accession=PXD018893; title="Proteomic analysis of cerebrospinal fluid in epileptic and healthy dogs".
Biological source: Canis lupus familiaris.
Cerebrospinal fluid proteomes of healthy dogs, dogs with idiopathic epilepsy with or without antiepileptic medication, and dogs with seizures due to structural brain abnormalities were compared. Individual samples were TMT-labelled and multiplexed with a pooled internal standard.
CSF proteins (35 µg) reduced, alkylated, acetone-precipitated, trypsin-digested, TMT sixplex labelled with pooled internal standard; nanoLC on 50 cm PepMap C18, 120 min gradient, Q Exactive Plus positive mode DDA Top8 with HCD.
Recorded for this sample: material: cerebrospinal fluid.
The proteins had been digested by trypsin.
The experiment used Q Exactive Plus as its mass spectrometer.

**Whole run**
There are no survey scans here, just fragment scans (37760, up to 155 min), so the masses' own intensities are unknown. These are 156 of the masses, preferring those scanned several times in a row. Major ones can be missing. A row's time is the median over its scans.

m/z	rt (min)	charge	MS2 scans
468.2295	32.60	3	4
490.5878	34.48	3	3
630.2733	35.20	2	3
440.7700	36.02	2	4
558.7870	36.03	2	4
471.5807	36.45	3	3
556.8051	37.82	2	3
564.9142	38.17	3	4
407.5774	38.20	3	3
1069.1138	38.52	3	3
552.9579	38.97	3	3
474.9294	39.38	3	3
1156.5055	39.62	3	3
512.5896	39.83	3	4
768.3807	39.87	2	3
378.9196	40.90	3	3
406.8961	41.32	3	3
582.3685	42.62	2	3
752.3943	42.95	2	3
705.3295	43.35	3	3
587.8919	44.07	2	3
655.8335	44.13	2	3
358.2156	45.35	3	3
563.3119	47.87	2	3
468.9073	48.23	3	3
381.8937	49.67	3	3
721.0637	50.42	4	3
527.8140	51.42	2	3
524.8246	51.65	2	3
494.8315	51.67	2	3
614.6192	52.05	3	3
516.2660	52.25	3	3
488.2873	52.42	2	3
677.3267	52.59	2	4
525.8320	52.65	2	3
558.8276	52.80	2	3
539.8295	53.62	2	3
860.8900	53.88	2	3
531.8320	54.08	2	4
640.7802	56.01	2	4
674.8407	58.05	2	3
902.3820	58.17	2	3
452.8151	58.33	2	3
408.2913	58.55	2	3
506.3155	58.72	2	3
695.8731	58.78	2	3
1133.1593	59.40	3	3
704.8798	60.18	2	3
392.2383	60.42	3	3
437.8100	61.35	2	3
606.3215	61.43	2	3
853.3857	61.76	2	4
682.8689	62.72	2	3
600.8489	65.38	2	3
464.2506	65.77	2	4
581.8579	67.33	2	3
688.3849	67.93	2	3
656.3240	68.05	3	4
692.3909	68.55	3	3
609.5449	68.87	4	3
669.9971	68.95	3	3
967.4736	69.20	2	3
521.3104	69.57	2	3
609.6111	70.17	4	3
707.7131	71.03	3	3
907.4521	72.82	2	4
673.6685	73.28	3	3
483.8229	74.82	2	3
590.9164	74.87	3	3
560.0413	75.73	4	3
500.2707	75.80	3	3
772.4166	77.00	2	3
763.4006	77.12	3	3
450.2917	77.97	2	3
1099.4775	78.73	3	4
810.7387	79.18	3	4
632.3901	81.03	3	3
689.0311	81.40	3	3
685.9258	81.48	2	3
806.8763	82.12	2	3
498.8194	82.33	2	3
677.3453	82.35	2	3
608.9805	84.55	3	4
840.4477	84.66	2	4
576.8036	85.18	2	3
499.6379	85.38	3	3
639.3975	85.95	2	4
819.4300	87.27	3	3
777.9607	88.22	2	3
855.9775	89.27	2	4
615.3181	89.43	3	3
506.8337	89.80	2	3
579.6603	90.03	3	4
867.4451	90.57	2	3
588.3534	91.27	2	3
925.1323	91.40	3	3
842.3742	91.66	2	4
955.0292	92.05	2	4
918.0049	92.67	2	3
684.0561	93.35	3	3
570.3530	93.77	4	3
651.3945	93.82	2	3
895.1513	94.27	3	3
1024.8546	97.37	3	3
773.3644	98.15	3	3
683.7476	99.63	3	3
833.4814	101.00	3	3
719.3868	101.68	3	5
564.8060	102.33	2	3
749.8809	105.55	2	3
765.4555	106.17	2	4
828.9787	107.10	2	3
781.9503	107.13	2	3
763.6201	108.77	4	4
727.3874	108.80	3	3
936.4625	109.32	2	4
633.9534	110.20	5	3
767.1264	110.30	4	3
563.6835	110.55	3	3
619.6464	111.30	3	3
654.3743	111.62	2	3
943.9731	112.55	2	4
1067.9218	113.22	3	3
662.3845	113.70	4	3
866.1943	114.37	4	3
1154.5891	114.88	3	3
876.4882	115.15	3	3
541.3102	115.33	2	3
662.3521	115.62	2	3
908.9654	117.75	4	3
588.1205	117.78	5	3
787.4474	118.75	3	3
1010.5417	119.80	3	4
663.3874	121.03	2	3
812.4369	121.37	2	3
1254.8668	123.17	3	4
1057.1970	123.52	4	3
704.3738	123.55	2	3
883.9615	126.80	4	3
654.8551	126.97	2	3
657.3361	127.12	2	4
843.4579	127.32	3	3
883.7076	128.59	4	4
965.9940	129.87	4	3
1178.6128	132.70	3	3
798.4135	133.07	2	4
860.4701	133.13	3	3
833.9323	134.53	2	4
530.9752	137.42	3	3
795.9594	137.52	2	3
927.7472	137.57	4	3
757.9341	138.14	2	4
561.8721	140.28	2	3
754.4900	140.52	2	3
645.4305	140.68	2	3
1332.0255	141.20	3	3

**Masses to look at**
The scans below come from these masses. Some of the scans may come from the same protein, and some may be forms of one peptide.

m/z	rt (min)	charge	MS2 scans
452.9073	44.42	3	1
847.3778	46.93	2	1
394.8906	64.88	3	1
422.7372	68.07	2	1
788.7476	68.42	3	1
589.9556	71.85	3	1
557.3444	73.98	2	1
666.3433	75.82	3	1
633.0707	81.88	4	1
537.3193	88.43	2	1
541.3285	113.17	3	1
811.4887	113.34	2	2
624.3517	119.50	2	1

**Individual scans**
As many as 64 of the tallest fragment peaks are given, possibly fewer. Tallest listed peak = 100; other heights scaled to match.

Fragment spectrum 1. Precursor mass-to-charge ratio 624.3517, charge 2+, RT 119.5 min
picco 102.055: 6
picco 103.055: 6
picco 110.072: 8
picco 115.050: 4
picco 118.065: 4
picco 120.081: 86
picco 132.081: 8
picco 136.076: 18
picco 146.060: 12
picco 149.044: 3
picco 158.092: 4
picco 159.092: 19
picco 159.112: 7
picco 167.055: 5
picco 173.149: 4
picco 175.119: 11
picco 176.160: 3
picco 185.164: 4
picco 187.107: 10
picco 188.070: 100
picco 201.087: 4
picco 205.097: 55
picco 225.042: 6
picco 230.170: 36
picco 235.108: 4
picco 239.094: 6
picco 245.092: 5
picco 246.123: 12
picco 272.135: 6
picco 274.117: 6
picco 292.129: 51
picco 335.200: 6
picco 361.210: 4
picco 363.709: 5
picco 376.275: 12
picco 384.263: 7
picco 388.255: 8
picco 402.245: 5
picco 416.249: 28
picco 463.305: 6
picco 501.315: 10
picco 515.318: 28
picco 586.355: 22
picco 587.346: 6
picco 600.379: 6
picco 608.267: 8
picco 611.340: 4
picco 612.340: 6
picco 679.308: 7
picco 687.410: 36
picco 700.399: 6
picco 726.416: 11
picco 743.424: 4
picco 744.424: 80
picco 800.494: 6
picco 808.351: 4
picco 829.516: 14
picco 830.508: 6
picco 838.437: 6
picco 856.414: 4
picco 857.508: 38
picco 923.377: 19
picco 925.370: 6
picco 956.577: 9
Candidate peptides:
  [TMT6plex]-WVATGIVSW: near certain
Protein: Complement C1r subcomponent (A0A8C0Z4Z5)
Interpreted peaks: 744.424 is b5, 205.097 is y1, 292.129 is y2, 857.508 is b6, 230.170 is intact tag, 416.249 is b1, 515.318 is b2, 586.355 is b3, 159.092 is imm. W, 829.516 is a6, 726.416 is b5-18, 187.107 is internal VS, 956.577 is b7, 388.255 is a1, 159.112 is internal VS-28, 274.117 is y2-18

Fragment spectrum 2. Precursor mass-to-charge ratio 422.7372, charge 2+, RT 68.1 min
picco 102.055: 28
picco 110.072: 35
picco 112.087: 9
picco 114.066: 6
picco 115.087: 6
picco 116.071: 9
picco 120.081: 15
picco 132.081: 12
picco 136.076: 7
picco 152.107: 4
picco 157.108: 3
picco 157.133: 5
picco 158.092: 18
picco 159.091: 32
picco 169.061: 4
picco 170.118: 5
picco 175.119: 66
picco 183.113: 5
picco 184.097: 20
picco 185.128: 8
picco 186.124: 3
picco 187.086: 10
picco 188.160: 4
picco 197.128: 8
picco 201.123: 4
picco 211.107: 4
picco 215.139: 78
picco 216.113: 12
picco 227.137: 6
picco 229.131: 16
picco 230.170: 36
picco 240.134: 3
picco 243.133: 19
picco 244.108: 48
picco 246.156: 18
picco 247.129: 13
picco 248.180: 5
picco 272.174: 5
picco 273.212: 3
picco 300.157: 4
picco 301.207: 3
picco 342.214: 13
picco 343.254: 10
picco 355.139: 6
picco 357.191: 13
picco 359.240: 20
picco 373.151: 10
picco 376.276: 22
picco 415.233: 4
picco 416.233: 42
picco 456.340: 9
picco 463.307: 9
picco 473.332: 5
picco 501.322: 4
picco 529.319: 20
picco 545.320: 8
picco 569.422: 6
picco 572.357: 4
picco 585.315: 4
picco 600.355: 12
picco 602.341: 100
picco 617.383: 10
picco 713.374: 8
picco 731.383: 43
Candidate peptides:
  LEGWLAR: near certain
Protein: Calcitonin receptor-stimulating peptide 2 (CRSP2, Q75V93)
Interpreted peaks: 602.341 is y5, 215.139 is a2, 175.119 is y1, 244.108 is internal GW, 731.383 is y6, 159.091 is imm. W, 102.055 is imm. E, 359.240 is y3, 243.133 is b2, 246.156 is y2, 158.092 is y1-17, 229.131 is y2-17, 357.191 is y6-18^2+, 342.214 is y3-17, 216.113 is internal GW-28, 373.151 is internal EGW, 112.087 is imm. R-17, 713.374 is y6-18, 545.320 is y4, 185.128 is internal LA, 355.139 is internal EGW-18, 157.133 is internal LA-28, 585.315 is y5-17, 300.157 is b3, 157.108 is y1-18

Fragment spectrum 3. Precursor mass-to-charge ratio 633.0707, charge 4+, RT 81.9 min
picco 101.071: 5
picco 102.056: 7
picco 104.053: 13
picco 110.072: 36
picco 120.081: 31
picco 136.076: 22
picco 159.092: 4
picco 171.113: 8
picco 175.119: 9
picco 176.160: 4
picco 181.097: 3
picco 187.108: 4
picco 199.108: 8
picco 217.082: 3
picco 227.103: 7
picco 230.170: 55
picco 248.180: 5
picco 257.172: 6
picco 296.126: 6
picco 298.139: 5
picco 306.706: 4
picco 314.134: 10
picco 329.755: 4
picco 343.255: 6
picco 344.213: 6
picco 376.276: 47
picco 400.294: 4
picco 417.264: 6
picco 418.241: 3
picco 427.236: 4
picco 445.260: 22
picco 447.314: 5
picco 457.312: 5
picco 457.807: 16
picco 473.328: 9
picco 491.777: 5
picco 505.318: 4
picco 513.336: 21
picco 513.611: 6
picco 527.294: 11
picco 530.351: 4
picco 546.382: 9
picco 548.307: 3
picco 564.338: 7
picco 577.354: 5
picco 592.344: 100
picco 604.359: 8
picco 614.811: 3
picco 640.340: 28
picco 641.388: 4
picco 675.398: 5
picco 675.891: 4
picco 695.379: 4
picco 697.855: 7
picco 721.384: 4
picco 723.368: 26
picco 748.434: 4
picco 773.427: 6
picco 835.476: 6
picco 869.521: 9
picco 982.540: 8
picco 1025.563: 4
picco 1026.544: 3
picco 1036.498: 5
Candidate peptides:
  [TMT6plex]-NTFMPTDVDPEAFGHQHK[TMT6plex]: near certain
Protein: Calcitonin receptor-stimulating peptide 2 (CRSP2, Q75V93)
Interpreted peaks: 230.170 is intact tag, 376.276 is y1, 110.072 is imm. H, 120.081 is imm. F, 640.340 is y9^2+, 723.368 is b4, 445.260 is b2, 513.336 is y2, 104.053 is imm. M, 527.294 is y7^2+, 314.134 is internal PTD, 199.108 is internal PT, 982.540 is y6, 171.113 is internal PT-28, 564.338 is a3, 227.103 is internal PE, 102.056 is imm. E, 697.855 is y10^2+, 257.172 is y2^2+, 417.264 is a2, 835.476 is y5, 296.126 is internal PTD-18, 344.213 is b1, 1036.498 is b7, 298.139 is internal PEA, 101.071 is imm. Q, 491.777 is y6^2+, 641.388 is y3, 427.236 is y9^3+, 695.379 is a4, 418.241 is y5^2+, 217.082 is internal TD, 181.097 is internal PT-18

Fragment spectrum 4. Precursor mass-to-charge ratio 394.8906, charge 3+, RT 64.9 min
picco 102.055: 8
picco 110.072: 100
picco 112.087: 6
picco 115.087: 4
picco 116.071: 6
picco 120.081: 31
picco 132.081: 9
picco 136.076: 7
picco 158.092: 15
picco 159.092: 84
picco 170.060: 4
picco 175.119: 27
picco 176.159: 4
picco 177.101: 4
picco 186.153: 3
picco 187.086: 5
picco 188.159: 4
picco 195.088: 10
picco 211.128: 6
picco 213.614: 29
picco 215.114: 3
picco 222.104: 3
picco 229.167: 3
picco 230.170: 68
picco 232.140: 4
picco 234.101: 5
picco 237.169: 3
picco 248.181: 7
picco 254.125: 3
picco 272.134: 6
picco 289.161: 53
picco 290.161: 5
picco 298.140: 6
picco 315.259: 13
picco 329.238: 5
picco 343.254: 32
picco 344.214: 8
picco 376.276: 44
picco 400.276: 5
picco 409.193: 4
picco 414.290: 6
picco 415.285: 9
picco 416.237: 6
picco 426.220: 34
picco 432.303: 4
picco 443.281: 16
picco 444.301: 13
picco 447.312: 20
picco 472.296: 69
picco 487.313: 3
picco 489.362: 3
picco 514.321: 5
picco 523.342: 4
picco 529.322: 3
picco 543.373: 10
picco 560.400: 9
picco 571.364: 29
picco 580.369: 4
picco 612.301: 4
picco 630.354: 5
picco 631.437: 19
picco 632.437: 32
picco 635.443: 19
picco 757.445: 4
Candidate peptides:
  [TMT6plex]-LEVWHGGR: near certain
Protein: Soluble scavenger receptor cysteine-rich domain-containing protein SSC5D (A0A8C0LUG5)
Interpreted peaks: 110.072 is imm. H, 159.092 is imm. W, 472.296 is b2, 230.170 is intact tag, 289.161 is y3, 426.220 is y4, 343.254 is b1, 571.364 is b3, 213.614 is y4^2+, 175.119 is y1, 158.092 is y1-17, 315.259 is a1, 444.301 is a2, 543.373 is a3, 195.088 is internal HG, 102.055 is imm. E, 112.087 is imm. R-17, 272.134 is y3-17, 298.140 is y5-17^2+, 757.445 is b4, 409.193 is y4-17, 612.301 is y5, 232.140 is y2, 215.114 is y2-17

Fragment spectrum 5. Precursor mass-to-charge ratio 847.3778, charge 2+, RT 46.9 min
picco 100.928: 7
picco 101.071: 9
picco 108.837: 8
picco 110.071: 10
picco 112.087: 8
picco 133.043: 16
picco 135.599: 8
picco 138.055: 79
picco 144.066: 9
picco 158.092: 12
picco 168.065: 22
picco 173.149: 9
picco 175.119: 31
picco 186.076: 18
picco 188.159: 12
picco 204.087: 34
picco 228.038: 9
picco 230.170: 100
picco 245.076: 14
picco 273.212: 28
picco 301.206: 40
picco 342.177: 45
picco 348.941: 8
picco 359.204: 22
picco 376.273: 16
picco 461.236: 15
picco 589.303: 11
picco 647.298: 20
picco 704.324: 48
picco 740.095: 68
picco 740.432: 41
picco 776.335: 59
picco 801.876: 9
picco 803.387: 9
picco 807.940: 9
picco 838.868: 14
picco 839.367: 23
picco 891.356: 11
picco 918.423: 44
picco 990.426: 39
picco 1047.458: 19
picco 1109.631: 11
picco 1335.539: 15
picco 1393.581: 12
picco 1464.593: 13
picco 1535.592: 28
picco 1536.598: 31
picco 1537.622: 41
Candidate peptides:
  [TMT6plex]-AC[Carbamidomethyl]QDVDEC[Carbamidomethyl]QPSR: near certain
Protein: Nidogen 1 (A0A8C0PV30)
Interpreted peaks: 230.170 is intact tag, 776.335 is y6, 704.324 is b4, 342.177 is y3-17, 918.423 is b6, 301.206 is b1, 990.426 is y8, 175.119 is y1, 273.212 is a1, 839.367 is precursor-17^2+ isotope, 359.204 is y3, 647.298 is y5, 1047.458 is b7, 133.043 is imm. C(cam), 1335.539 is b9, 461.236 is b2, 838.868 is precursor-17^2+, 245.076 is internal DE, 158.092 is y1-17, 891.356 is y7, 589.303 is b3, 101.071 is imm. Q, 803.387 is b5, 112.087 is imm. R-17

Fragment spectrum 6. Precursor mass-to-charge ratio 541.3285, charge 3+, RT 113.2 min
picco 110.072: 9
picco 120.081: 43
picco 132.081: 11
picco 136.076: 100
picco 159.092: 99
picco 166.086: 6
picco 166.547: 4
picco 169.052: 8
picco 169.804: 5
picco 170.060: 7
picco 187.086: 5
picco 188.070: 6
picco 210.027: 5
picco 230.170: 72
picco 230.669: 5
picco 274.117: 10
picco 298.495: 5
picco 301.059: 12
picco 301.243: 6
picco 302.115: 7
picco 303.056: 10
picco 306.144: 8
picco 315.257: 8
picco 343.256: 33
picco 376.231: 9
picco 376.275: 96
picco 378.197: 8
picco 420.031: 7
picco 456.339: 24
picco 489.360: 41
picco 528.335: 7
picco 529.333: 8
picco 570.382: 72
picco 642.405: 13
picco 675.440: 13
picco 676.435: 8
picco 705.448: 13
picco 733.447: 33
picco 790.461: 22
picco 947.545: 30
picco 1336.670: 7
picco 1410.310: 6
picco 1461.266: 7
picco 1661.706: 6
Candidate peptides:
  [TMT6plex]-LLNYVDWIK[TMT6plex]: near certain
Protein: Complement C1r subcomponent (A0A8C0Z4Z5)
Interpreted peaks: 136.076 is imm. Y, 159.092 is imm. W, 376.275 is y1, 570.382 is b3, 230.170 is intact tag, 489.360 is y2, 343.256 is b1, 733.447 is b4, 947.545 is b6, 456.339 is b2, 790.461 is y4, 705.448 is a4, 675.440 is y3, 274.117 is internal DW-28, 315.257 is a1, 302.115 is internal DW

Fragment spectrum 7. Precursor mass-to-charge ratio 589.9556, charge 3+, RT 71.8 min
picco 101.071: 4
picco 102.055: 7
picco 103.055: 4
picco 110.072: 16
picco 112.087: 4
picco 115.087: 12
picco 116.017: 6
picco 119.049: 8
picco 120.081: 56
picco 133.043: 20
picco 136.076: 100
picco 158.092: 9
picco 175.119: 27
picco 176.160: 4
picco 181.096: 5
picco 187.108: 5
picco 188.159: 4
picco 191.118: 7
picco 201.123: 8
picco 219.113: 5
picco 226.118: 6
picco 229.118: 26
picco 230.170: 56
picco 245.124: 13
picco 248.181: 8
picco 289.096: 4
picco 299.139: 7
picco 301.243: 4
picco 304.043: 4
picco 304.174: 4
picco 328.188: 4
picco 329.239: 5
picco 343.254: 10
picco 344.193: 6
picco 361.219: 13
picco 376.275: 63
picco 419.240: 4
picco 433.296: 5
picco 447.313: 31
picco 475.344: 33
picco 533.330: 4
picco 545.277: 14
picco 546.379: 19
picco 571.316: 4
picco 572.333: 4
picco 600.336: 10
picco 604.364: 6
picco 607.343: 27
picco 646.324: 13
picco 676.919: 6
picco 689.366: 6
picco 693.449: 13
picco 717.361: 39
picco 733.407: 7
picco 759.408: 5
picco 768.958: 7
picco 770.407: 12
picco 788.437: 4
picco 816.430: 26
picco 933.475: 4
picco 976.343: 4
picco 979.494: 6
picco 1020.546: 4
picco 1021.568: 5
Candidate peptides:
  QDAC[Carbamidomethyl]QGDSGGVFAVK[TMT6plex]: likely
Protein: Complement C1r subcomponent (A0A8C0Z4Z5), if the peptide is right
Interpreted peaks: 376.275 is y1, 120.081 is imm. F, 230.170 is intact tag, 475.344 is y2, 133.043 is imm. C(cam), 546.379 is y3, 693.449 is y4, 976.343 is b10, 101.071 is a1

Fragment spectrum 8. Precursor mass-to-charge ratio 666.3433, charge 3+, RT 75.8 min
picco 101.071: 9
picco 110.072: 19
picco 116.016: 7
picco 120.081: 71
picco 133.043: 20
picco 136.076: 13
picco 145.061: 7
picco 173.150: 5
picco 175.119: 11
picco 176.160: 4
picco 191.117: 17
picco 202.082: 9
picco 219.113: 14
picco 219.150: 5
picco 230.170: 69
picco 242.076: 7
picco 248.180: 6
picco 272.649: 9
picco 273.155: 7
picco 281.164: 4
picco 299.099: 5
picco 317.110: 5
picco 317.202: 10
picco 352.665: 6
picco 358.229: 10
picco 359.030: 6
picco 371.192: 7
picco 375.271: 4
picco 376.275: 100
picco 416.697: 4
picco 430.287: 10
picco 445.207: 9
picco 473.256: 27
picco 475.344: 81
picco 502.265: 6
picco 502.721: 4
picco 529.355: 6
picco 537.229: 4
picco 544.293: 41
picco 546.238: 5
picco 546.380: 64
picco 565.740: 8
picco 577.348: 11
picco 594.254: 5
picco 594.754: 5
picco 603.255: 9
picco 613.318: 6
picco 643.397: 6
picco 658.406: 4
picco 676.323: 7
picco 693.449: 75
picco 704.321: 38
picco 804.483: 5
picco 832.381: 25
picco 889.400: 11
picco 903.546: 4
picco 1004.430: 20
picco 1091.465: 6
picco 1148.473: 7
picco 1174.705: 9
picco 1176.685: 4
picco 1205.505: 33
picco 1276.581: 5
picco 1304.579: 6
Candidate peptides:
  [TMT6plex]-QDAC[Carbamidomethyl]QGDSGGVFAVK[TMT6plex]: near certain
Protein: Complement C1r subcomponent (A0A8C0Z4Z5)
Interpreted peaks: 376.275 is y1, 475.344 is y2, 693.449 is y4, 120.081 is imm. F, 230.170 is intact tag, 546.380 is y3, 544.293 is b3, 704.321 is b4, 1205.505 is b10, 473.256 is b2, 832.381 is b5, 1004.430 is b7, 133.043 is imm. C(cam), 191.117 is internal FA-28, 219.113 is internal FA, 889.400 is b6, 358.229 is b1, 101.071 is imm. Q, 202.082 is internal SGG, 676.323 is a4, 1148.473 is b9, 145.061 is internal SG, 529.355 is y3-17, 1304.579 is b11, 1091.465 is b8, 317.110 is internal GDSG, 1276.581 is a11

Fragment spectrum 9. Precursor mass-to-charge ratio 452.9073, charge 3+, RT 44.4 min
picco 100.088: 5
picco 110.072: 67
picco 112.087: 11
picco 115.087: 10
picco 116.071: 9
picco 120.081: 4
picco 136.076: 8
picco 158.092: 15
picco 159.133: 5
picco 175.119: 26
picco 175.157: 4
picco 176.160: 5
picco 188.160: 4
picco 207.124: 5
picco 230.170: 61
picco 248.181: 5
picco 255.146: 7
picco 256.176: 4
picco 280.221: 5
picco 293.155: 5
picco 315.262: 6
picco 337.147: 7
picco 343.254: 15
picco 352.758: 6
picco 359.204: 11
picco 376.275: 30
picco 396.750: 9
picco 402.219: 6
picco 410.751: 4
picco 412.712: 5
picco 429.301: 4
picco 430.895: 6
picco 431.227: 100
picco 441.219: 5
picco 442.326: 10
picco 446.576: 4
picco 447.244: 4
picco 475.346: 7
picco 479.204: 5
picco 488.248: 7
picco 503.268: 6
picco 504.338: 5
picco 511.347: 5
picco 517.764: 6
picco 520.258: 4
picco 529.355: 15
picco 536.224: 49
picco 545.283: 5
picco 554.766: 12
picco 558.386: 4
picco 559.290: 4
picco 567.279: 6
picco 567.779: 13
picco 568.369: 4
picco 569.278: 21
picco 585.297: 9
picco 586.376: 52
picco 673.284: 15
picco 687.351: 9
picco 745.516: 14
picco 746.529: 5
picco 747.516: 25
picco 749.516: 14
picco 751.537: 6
Candidate peptides:
  [TMT6plex]-LVSGPHGC[Carbamidomethyl]SGR isolated at M+1: near certain
Protein: Soluble scavenger receptor cysteine-rich domain-containing protein SSC5D (A0A8C0LUG5)
Interpreted peaks: 110.072 is imm. H, 230.170 is intact tag, 586.376 is b4, 536.224 is y5, 175.119 is y1, 673.284 is y6, 158.092 is y1-17, 343.254 is b1, 529.355 is b3, 112.087 is imm. R-17, 442.326 is b2, 337.147 is y6^2+, 315.262 is a1, 479.204 is y4, 511.347 is b3-18, 568.369 is b4-18, 410.751 is b6^2+, 558.386 is a4

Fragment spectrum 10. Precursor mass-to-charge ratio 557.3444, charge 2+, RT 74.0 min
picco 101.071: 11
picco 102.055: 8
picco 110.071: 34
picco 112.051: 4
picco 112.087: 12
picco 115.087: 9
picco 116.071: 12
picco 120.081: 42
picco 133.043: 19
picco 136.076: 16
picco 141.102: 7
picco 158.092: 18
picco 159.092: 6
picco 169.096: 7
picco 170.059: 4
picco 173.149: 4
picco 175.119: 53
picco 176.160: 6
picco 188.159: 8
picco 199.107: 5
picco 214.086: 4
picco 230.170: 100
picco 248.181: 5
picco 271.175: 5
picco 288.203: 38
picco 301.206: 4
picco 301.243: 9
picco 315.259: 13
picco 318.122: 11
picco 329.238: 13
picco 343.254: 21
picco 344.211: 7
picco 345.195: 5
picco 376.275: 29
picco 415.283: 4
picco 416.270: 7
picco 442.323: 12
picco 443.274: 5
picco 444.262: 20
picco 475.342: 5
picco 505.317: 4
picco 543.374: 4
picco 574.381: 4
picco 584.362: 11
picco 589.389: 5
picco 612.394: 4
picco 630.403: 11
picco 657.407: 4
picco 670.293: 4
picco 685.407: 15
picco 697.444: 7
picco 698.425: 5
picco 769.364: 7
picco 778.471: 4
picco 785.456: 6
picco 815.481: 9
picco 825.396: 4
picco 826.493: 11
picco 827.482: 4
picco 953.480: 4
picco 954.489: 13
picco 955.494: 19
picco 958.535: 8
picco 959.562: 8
Candidate peptides:
  [TMT6plex]-VSPALELR: near certain
Protein: Nidogen 1 (A0A8C0PV30)
Interpreted peaks: 230.170 is intact tag, 175.119 is y1, 288.203 is y2, 158.092 is y1-17, 329.238 is b1, 112.087 is imm. R-17, 584.362 is b4, 826.493 is b6, 301.243 is a1, 102.055 is imm. E, 697.444 is b5, 416.270 is b2, 785.456 is y7, 271.175 is y2-17, 698.425 is y6

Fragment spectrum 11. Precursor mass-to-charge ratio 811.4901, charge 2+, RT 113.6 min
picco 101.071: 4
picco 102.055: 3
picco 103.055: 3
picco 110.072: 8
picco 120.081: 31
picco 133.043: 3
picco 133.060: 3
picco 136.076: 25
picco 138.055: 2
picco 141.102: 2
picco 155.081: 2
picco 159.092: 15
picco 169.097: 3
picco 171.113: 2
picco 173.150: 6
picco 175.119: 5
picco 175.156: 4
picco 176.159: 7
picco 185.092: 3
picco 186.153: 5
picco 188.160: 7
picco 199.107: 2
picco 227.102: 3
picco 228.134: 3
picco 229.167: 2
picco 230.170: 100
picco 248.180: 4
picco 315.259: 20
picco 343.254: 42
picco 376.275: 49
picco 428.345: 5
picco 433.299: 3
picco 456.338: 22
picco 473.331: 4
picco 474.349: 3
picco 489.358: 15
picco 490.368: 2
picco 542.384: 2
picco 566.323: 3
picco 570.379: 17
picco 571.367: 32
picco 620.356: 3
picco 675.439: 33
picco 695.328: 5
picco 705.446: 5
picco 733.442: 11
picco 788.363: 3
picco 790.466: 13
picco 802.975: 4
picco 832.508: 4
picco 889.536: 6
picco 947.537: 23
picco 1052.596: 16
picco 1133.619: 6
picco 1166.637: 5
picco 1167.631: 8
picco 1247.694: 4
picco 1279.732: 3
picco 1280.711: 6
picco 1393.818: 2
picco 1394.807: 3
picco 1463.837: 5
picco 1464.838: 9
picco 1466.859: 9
Same neutral mass as scan 6, at another charge and at about the same time. The peaks in common include scan 6's b2, b3, b4, b6, y1, y2, y3 and y4.
Candidate peptides:
  [TMT6plex]-LLNYVDWIK[TMT6plex]: near certain
Protein: Complement C1r subcomponent (A0A8C0Z4Z5)
Interpreted peaks: 230.170 is intact tag, 376.275 is y1, 343.254 is b1, 675.439 is y3, 136.076 is imm. Y, 947.537 is b6, 456.338 is b2, 315.259 is a1, 570.379 is b3, 1052.596 is y6, 159.092 is imm. W, 489.358 is y2, 790.466 is y4, 733.442 is b4, 889.536 is y5, 1133.619 is b7, 428.345 is a2, 1166.637 is y7, 705.446 is a4, 802.975 is precursor-17^2+, 832.508 is b5, 228.134 is internal LN, 1279.732 is y8, 542.384 is a3

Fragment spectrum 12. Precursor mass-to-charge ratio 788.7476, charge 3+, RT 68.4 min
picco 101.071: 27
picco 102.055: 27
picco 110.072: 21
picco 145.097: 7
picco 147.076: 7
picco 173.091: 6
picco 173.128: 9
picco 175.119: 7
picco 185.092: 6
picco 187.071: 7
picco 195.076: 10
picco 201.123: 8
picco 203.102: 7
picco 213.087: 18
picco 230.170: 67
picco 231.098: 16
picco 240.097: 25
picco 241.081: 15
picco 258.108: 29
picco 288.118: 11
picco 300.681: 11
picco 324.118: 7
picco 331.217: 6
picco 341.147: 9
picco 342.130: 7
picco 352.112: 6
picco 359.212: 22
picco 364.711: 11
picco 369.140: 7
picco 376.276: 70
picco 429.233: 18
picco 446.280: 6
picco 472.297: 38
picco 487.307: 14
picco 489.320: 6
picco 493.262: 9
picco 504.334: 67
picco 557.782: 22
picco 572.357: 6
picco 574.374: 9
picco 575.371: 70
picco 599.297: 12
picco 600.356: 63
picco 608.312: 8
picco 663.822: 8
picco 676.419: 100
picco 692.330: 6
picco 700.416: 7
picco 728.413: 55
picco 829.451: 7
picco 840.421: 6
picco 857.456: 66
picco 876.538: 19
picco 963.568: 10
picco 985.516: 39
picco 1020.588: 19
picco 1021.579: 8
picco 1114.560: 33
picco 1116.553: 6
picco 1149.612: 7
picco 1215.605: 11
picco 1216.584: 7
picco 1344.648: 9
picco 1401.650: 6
Candidate peptides:
  [TMT6plex]-ELQQEQETEGSSLTAQK[TMT6plex]: near certain
Protein: Calcitonin receptor-stimulating peptide 2 (CRSP2, Q75V93)
Interpreted peaks: 676.419 is y4, 376.276 is y1, 575.371 is y3, 230.170 is intact tag, 504.334 is y2, 857.456 is b5, 600.356 is b3, 728.413 is b4, 985.516 is b6, 472.297 is b2, 1114.560 is b7, 258.108 is internal QE, 101.071 is imm. Q, 102.055 is imm. E, 240.097 is internal QE-18, 359.212 is b1, 876.538 is y6, 1020.588 is y8, 213.087 is internal ET-18, 231.098 is internal ET, 487.307 is y2-17, 288.118 is internal TEG, 1215.605 is b8, 963.568 is y7, 173.128 is internal SL-28, 1344.648 is b9, 201.123 is internal SL, 700.416 is a4, 145.097 is internal TA-28, 203.102 is internal ET-28, 187.071 is internal EG, 572.357 is a3, 173.091 is internal TA, 331.217 is a1

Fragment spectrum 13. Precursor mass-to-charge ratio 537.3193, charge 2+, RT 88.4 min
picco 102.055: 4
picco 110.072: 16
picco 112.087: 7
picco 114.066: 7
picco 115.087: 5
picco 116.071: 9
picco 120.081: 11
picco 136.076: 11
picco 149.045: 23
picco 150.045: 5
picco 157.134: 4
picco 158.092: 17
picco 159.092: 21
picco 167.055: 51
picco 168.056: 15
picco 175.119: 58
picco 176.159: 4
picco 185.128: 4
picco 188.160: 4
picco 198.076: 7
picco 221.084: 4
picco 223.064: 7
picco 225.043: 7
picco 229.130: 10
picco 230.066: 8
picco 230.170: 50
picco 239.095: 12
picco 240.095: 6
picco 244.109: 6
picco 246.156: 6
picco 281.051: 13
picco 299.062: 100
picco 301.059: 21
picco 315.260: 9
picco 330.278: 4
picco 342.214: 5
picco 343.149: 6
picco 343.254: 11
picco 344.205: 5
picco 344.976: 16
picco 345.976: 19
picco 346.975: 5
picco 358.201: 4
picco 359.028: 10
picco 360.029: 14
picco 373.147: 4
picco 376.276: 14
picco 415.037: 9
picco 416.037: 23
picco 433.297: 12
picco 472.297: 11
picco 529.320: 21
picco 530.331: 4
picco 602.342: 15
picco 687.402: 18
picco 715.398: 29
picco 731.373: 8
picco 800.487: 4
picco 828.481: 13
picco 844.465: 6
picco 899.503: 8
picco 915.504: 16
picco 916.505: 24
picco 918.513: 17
Relative to scan 2, the neutral mass is about 229.16 Da heavier. The peaks in common include that scan's y1, y2 and y5. Shifted by that mass: scan 2's b2 to 472.297, b3 to 529.320.
Candidate peptides:
  [TMT6plex]-LEGWLAR: near certain
Protein: Calcitonin receptor-stimulating peptide 2 (CRSP2, Q75V93)
Interpreted peaks: 175.119 is y1, 230.170 is intact tag, 715.398 is b4, 529.320 is b3, 159.092 is imm. W, 687.402 is a4, 158.092 is y1-17, 602.342 is y5, 828.481 is b5, 472.297 is b2, 343.254 is b1, 229.130 is y2-17, 315.260 is a1, 112.087 is imm. R-17, 246.156 is y2, 342.214 is y3-17, 800.487 is a5, 102.055 is imm. E

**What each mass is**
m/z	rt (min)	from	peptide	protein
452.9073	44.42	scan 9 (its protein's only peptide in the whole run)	[TMT6plex]-LVSGPHGC[Carbamidomethyl]SGR isolated at M+1	Soluble scavenger receptor cysteine-rich domain-containing protein SSC5D (A0A8C0LUG5) (rests on one peptide)
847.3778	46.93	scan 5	[TMT6plex]-AC[Carbamidomethyl]QDVDEC[Carbamidomethyl]QPSR	Nidogen 1 (A0A8C0PV30)
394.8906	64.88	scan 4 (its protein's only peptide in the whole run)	[TMT6plex]-LEVWHGGR	Soluble scavenger receptor cysteine-rich domain-containing protein SSC5D (A0A8C0LUG5) (rests on one peptide)
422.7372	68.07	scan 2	LEGWLAR	CRSP2
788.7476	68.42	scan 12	[TMT6plex]-ELQQEQETEGSSLTAQK[TMT6plex]	CRSP2
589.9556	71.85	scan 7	QDAC[Carbamidomethyl]QGDSGGVFAVK[TMT6plex] (uncertain)	Complement C1r subcomponent (A0A8C0Z4Z5), if the peptide is right
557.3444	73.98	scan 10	[TMT6plex]-VSPALELR	Nidogen 1 (A0A8C0PV30)
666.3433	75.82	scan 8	[TMT6plex]-QDAC[Carbamidomethyl]QGDSGGVFAVK[TMT6plex]	Complement C1r subcomponent (A0A8C0Z4Z5)
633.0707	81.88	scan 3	[TMT6plex]-NTFMPTDVDPEAFGHQHK[TMT6plex]	CRSP2
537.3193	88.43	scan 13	[TMT6plex]-LEGWLAR	CRSP2
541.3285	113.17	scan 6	[TMT6plex]-LLNYVDWIK[TMT6plex]	Complement C1r subcomponent (A0A8C0Z4Z5)
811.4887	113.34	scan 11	[TMT6plex]-LLNYVDWIK[TMT6plex]	Complement C1r subcomponent (A0A8C0Z4Z5)
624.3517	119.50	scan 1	[TMT6plex]-WVATGIVSW	Complement C1r subcomponent (A0A8C0Z4Z5)

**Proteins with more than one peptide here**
- Scans 1, 6, 8 and 11: 3 peptides of Complement C1r subcomponent (A0A8C0Z4Z5). These scans cover residues 722-736, 743-751 and 765-773 of its 780 residues. Scan 7 may belong here too.
- Scans 2, 3, 12 and 13: 3 peptides of Calcitonin receptor-stimulating peptide 2 (CRSP2, Q75V93). These scans cover residues 64-80, 93-99 and 106-123 of its 127 residues.
- Scans 4 and 9: 2 peptides of Soluble scavenger receptor cysteine-rich domain-containing protein SSC5D (A0A8C0LUG5). These scans cover residues 83-90 and 253-263 of its 1591 residues.
- Scans 5 and 10: 2 peptides of Nidogen 1 (A0A8C0PV30). These scans cover residues 53-60 and 814-825 of its 1264 residues.